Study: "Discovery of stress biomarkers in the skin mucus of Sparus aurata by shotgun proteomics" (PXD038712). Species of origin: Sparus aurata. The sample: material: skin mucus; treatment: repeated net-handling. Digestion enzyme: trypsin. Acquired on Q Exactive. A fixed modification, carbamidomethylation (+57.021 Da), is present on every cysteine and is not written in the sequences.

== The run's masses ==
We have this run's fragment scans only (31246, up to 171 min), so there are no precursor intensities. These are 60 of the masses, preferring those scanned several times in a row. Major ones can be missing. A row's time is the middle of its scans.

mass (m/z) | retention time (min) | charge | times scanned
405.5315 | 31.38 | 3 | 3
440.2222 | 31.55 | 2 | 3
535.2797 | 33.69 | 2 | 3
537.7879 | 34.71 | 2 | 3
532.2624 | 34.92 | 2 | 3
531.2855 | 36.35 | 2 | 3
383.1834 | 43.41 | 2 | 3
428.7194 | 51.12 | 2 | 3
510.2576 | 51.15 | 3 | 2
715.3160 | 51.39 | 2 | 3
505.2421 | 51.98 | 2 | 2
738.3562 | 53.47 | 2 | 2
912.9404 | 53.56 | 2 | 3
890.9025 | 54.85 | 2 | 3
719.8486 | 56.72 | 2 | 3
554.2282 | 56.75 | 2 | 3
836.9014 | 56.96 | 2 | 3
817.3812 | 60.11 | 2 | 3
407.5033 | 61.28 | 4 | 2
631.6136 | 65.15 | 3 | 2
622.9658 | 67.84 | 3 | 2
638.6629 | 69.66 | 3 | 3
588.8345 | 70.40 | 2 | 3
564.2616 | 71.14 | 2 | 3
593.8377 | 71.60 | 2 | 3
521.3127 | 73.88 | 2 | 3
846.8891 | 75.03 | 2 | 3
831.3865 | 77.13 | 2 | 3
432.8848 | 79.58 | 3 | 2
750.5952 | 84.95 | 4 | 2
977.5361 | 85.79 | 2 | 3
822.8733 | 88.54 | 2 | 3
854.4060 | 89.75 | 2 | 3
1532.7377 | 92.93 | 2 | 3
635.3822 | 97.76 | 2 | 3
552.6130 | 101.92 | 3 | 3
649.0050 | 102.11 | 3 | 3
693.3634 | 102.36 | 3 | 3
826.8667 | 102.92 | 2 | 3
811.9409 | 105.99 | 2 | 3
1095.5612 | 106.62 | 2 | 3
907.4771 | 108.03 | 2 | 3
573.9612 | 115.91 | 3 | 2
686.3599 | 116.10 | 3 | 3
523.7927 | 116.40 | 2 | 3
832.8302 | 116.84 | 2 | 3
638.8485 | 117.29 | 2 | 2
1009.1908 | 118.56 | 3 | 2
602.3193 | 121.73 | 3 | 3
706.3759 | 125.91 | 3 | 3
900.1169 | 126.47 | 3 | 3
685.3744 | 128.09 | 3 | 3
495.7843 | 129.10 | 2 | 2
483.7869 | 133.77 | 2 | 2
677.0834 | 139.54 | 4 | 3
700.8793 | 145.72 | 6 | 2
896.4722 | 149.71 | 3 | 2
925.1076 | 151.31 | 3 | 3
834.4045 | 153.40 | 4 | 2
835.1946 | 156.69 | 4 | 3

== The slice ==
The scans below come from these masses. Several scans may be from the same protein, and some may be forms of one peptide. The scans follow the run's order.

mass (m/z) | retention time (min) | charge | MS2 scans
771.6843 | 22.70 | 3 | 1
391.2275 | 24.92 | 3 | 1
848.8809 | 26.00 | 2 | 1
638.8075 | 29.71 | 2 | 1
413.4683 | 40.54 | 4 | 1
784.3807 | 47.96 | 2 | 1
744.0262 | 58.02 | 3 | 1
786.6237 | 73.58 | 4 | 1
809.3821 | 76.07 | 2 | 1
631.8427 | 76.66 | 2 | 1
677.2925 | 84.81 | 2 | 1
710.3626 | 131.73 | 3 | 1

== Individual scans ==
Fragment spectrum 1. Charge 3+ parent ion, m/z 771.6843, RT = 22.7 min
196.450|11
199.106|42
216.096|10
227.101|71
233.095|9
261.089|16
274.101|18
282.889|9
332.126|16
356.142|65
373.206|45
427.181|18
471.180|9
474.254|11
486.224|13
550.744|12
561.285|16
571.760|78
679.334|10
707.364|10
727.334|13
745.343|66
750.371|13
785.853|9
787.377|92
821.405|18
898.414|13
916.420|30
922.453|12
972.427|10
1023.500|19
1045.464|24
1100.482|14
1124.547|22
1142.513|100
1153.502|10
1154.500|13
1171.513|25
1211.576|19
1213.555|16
Fragment assignments: internal TP 199.106; internal SQ 216.096; internal PE 227.101; b3 274.101; internal PEE 356.142; y3 373.206; internal PEEA 427.181; b5-H2O 471.180; y4 474.254; b9²⁺ 486.224; b10²⁺ 550.744; y5 561.285; y10²⁺ 571.760; b7-H2O 727.334; b7 745.343; y7 787.377; y8-H2O 898.414; y8 916.420; y9 1045.464; b10 1100.482; y10 1142.513; b11-H2O 1153.502; b11-NH3 1154.500; b11 1171.513; y11 1213.555
Best match: SGESQKQPEEAPEEPESTPEK, probability 99%
Protein: non-specific serine/threonine protein kinase (SLK, A0A671WEK7)

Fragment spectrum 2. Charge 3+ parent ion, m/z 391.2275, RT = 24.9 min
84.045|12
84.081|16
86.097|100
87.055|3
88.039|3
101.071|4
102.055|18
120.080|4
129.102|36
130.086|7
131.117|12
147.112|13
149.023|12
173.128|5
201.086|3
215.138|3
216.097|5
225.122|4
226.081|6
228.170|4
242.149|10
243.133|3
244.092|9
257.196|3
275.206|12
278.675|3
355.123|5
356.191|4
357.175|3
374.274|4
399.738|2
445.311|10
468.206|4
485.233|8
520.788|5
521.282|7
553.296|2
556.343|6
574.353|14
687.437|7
Fragment assignments: Imm-E-H2O 84.045; Imm-K-NH3 84.081; Imm-L/I 86.097; Imm-D 88.039; Imm-Q 101.071; Imm-E 102.055; y1-H2O 129.102; y1-NH3 130.086; y1 147.112; internal QD-CO 216.097; b2-NH3 225.122; b2 242.149; internal QD 244.092; y5-H2O²⁺ 278.675; b3 357.175; y7-NH3²⁺ 399.738; y4 445.311; internal QDLQ 485.233; y9-H2O²⁺ 520.788; y9-NH3²⁺ 521.282; y5-H2O 556.343; y5 574.353
Best match: IQDLQEKLGK, probability 90% or IQDQLEKLGK, probability 10%
The peaks leave doubt about the order of one residue pair.
Protein: Citron rho-interacting serine/threonine kinase (CIT, A0A671UT82)

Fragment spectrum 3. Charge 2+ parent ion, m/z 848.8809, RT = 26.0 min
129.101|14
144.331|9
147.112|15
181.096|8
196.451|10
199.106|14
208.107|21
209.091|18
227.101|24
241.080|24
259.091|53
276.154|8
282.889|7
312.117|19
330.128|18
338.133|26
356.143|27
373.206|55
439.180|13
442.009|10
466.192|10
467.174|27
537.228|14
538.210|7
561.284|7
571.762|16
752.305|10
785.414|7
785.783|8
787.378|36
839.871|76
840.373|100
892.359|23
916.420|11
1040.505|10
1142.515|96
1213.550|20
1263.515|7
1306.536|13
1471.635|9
Against scan 1, this peptide measures about 616.28 Da lighter. Recurring here: scan 1's y3, y5, y7, y8, y10, y10²⁺ and y11.
Fragment assignments: y1-H2O 129.101; y1 147.112; internal TP-H2O 181.096; internal TP 199.106; b2-H2O 208.107; b2-NH3 209.091; internal PE 227.101; internal EE-H2O 241.080; internal EE 259.091; y2 276.154; internal EEA-H2O 312.117; internal EEA 330.128; b3-NH3 338.133; internal PEE 356.143; y3 373.206; b4-H2O 466.192; b4-NH3 467.174; b5-H2O 537.228; b5-NH3 538.210; y5 561.284; y10²⁺ 571.762; y7 787.378; p-H2O²⁺ 839.871; p-H2O²⁺ M+1 840.373; b8-H2O 892.359; y8 916.420; y10 1142.515; y11 1213.550; b12-H2O 1306.536; y13 1471.635
Best match: QPEEAPEEPESTPEK, probability 99%
Protein: non-specific serine/threonine protein kinase (SLK, A0A671WEK7)

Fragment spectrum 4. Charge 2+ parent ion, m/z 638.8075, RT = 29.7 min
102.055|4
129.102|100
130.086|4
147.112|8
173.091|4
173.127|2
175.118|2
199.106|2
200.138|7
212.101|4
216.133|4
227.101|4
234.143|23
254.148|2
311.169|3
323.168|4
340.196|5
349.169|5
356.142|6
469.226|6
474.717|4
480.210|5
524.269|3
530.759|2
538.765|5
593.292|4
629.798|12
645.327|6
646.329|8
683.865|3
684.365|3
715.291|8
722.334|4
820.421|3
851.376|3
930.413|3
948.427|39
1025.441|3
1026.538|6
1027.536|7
Fragment assignments: a1 102.055; y1-H2O 129.102; y1-NH3 130.086; y1 147.112; a2 173.091; internal PE-CO 199.106; internal AK 200.138; y2-H2O 216.133; internal PE 227.101; y2 234.143; b3-H2O 311.169; y3 349.169; internal PEE 356.142; internal PEEL 469.226; y8²⁺ 474.717; y4 480.210; y9²⁺ 538.765; y5 593.292; p-H2O²⁺ 629.798; internal PEELMD 715.291; y6 722.334; y7 851.376; y8-H2O 930.413; y8 948.427
Best match: EAKPEELMDSK, probability 99%
Protein: VAMP associated protein B and C (VAPB, A0A671VWK3)

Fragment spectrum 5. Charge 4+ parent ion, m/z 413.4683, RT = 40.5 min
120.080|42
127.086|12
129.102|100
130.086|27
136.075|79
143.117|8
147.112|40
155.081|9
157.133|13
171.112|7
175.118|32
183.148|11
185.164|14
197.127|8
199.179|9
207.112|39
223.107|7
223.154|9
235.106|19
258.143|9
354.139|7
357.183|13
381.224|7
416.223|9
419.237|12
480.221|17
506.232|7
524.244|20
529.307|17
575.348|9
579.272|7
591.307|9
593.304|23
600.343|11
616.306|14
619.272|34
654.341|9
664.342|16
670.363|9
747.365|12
Fragment assignments: y1-H2O 129.102; y1-NH3 130.086; y1 147.112; y2-H2O 258.143; b5-H2O 506.232; b5 524.244; y5 619.272; y6 747.365
Best match: IEHGSPAVIKPDMEK, probability 90%
Protein: non-specific serine/threonine protein kinase (SLK, A0A671WEK7)

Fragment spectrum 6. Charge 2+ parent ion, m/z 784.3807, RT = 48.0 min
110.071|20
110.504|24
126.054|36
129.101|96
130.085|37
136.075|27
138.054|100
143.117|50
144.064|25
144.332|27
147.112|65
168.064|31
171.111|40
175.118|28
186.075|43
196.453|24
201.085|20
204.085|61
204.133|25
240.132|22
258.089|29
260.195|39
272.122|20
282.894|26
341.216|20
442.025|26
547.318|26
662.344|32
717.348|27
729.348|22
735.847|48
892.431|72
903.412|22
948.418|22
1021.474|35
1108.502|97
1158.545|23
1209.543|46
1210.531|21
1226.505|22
Fragment assignments: a2 143.117; b2 171.111; y1 175.118; b3-H2O 240.132; y5 547.318; y6 662.344; y8 892.431; y9 1021.474; y10 1108.502; y11 1209.543
Best match: GLSTTSETEDTITGR, probability 90%
Protein: Shroom family member 2 (SHROOM2, A0A671WB49)
Probably mixed in: VLQYCSSPVDENR, charge 2, m/z 783.86; its peaks: b3 341.216; y6 729.348; y8 903.412; y10 1226.505

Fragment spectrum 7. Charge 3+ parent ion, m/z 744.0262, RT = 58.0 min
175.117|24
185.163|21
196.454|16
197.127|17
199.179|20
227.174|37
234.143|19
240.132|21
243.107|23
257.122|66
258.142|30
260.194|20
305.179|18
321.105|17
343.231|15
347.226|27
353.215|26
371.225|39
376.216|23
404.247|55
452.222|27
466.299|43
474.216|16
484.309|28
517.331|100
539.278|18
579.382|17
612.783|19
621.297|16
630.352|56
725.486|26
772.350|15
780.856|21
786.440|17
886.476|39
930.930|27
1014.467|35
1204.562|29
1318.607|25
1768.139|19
Fragment assignments: y2 234.143; b3 257.122; y3 305.179; y4 376.216; y5 539.278; y14-NH3²⁺ 772.350; y14²⁺ 780.856; y8 886.476; y17²⁺ 930.930; y11 1204.562; y12 1318.607
Best match: GAQLNSVNQNGCTPLHYAASK, probability 99%
Protein: 26S proteasome non-ATPase regulatory subunit 10 (PSMD10, A0A671YXH4)

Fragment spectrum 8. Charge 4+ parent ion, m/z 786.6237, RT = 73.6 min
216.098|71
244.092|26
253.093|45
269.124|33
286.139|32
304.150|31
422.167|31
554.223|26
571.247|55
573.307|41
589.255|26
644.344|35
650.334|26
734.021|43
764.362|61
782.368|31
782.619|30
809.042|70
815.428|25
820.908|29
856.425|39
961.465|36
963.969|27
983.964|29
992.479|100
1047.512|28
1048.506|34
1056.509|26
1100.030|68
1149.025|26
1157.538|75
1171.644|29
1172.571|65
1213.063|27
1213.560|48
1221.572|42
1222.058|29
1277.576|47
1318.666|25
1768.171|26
Fragment assignments: b2 216.098; internal QD 244.092; b3-H2O 269.124; b6-H2O 571.247; b6 589.255; y13²⁺ 764.362; p-NH3⁴⁺ 782.368; p-NH3⁴⁺ M+1 782.619; y14²⁺ 820.908; y15²⁺ 856.425; y17²⁺ 963.969; y18-NH3²⁺ 983.964; y18²⁺ 992.479; y19-H2O²⁺ 1047.512; y19²⁺ 1056.509; y20²⁺ 1100.030; y21-NH3²⁺ 1149.025; y21²⁺ 1157.538; y22-NH3²⁺ 1213.063; y22-NH3²⁺ M+1 1213.560; y22²⁺ 1221.572; y11 1277.576
Best match: QSASTNIQDSQGNTALHLACDEERVEAAK, probability 90%
Protein: 26S proteasome non-ATPase regulatory subunit 10 (PSMD10, A0A671YXH4)

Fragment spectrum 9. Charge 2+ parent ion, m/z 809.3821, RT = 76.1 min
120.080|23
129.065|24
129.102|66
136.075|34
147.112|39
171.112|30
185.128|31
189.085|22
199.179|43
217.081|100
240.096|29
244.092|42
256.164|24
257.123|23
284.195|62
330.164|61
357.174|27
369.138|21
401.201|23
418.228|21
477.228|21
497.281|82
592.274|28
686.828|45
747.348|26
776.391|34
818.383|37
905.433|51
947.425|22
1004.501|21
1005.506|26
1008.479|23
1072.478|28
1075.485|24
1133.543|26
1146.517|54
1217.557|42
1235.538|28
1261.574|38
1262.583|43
Fragment assignments: y1-H2O 129.102; y1 147.112; a2 189.085; b2 217.081; internal LAA 256.164; b3 330.164; b4 401.201; y4 418.228; y7 747.348; y8 818.383; y9 947.425; y10 1075.485; y11 1146.517; y12 1217.557
Best match: SELAAAQEAAEEAEAK, probability 99%
Protein: A-kinase anchoring protein 9 (AKAP9, A0A671W395)

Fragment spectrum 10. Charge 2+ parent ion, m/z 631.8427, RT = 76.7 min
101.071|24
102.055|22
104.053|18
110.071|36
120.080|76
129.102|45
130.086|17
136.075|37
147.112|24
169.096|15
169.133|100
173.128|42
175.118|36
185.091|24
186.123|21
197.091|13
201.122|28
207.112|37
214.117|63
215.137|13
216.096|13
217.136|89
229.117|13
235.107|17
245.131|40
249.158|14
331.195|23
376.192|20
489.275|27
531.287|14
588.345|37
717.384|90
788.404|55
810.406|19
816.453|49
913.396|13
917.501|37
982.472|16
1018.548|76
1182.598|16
Fragment assignments: Imm-E 102.055; Imm-M 104.053; y1 175.118; a2 217.136; b2 245.131; y3 376.192; y4 489.275; y5 588.345; y6 717.384; y7 816.453; y8 917.501; y9 1018.548
Best match: LMTTVEVLNSR, probability 99%
Protein: Septin-type G domain-containing protein (A0A671WIY5)

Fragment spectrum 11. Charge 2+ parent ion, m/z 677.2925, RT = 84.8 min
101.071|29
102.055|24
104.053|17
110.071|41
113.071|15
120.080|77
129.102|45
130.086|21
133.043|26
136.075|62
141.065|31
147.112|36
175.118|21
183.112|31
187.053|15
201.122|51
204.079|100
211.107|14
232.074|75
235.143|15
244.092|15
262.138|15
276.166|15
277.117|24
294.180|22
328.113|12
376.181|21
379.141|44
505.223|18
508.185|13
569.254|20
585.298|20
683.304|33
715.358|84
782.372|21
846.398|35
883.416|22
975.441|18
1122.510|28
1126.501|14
Fragment assignments: Imm-E 102.055; Imm-M 104.053; Imm-F 120.080; y1-H2O 129.102; y1-NH3 130.086; a1 133.043; y1 147.112; a2 204.079; b2 232.074; internal EN 244.092; y2 262.138; internal FE 277.117; y3 376.181; b3 379.141; y4 505.223; b4 508.185; internal PLEND 569.254; y6 715.358; y7 846.398; y8 975.441; y9 1122.510
Best match: CAFEMPLENDK, probability 99%
Protein: VAMP associated protein B and C (VAPB, A0A671VWK3)

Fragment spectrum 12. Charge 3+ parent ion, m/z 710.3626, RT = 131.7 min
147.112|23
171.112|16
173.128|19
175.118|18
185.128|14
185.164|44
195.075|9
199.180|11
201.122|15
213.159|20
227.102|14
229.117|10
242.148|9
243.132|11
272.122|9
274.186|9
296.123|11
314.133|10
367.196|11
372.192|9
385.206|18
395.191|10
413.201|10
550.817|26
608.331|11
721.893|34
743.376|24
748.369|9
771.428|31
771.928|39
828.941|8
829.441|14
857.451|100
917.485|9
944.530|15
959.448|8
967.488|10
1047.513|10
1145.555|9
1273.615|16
Fragment assignments: y1 147.112; a2 185.164; b2 213.159; y6 748.369; y8-NH3 959.448; y9 1047.513; y11 1273.615
Best match: LVEAAMVAAPEADLLEETEK, probability 90%
Protein: A-kinase anchoring protein 9 (AKAP9, A0A671W395)

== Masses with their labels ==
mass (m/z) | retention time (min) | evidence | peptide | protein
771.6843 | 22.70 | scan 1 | SGESQKQPEEAPEEPESTPEK | SLK
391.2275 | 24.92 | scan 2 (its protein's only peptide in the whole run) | IQDLQEKLGK | CIT (rests on one peptide)
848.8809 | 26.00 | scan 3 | QPEEAPEEPESTPEK | SLK
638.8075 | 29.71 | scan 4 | EAKPEELMDSK | VAPB
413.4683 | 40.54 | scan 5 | IEHGSPAVIKPDMEK | SLK
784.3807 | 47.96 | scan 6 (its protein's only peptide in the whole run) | GLSTTSETEDTITGR | SHROOM2 (rests on one peptide)
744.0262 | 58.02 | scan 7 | GAQLNSVNQNGCTPLHYAASK | PSMD10
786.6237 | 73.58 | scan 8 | QSASTNIQDSQGNTALHLACDEERVEAAK | PSMD10
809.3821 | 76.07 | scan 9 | SELAAAQEAAEEAEAK | AKAP9
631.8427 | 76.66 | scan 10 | LMTTVEVLNSR | Septin-type G domain-containing protein (A0A671WIY5)
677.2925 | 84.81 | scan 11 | CAFEMPLENDK | VAPB
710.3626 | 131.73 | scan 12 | LVEAAMVAAPEADLLEETEK | AKAP9

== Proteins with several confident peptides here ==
- Scans 1, 3 and 5: 3 peptides of non-specific serine/threonine protein kinase (SLK, A0A671WEK7). These scans cover residues 507-527 and 698-712 of its 1204 residues.
- Scans 4 and 11: 2 peptides of VAMP associated protein B and C (VAPB, A0A671VWK3). These scans cover residues 108-118 and 121-131 of its 247 residues.
- Scans 7 and 8: 2 peptides of 26S proteasome non-ATPase regulatory subunit 10 (PSMD10, A0A671YXH4). These scans cover residues 98-118 and 163-191 of its 228 residues.
- Scans 9 and 12: 2 peptides of A-kinase anchoring protein 9 (AKAP9, A0A671W395). These scans cover residues 405-420 and 1101-1120 of its 2590 residues.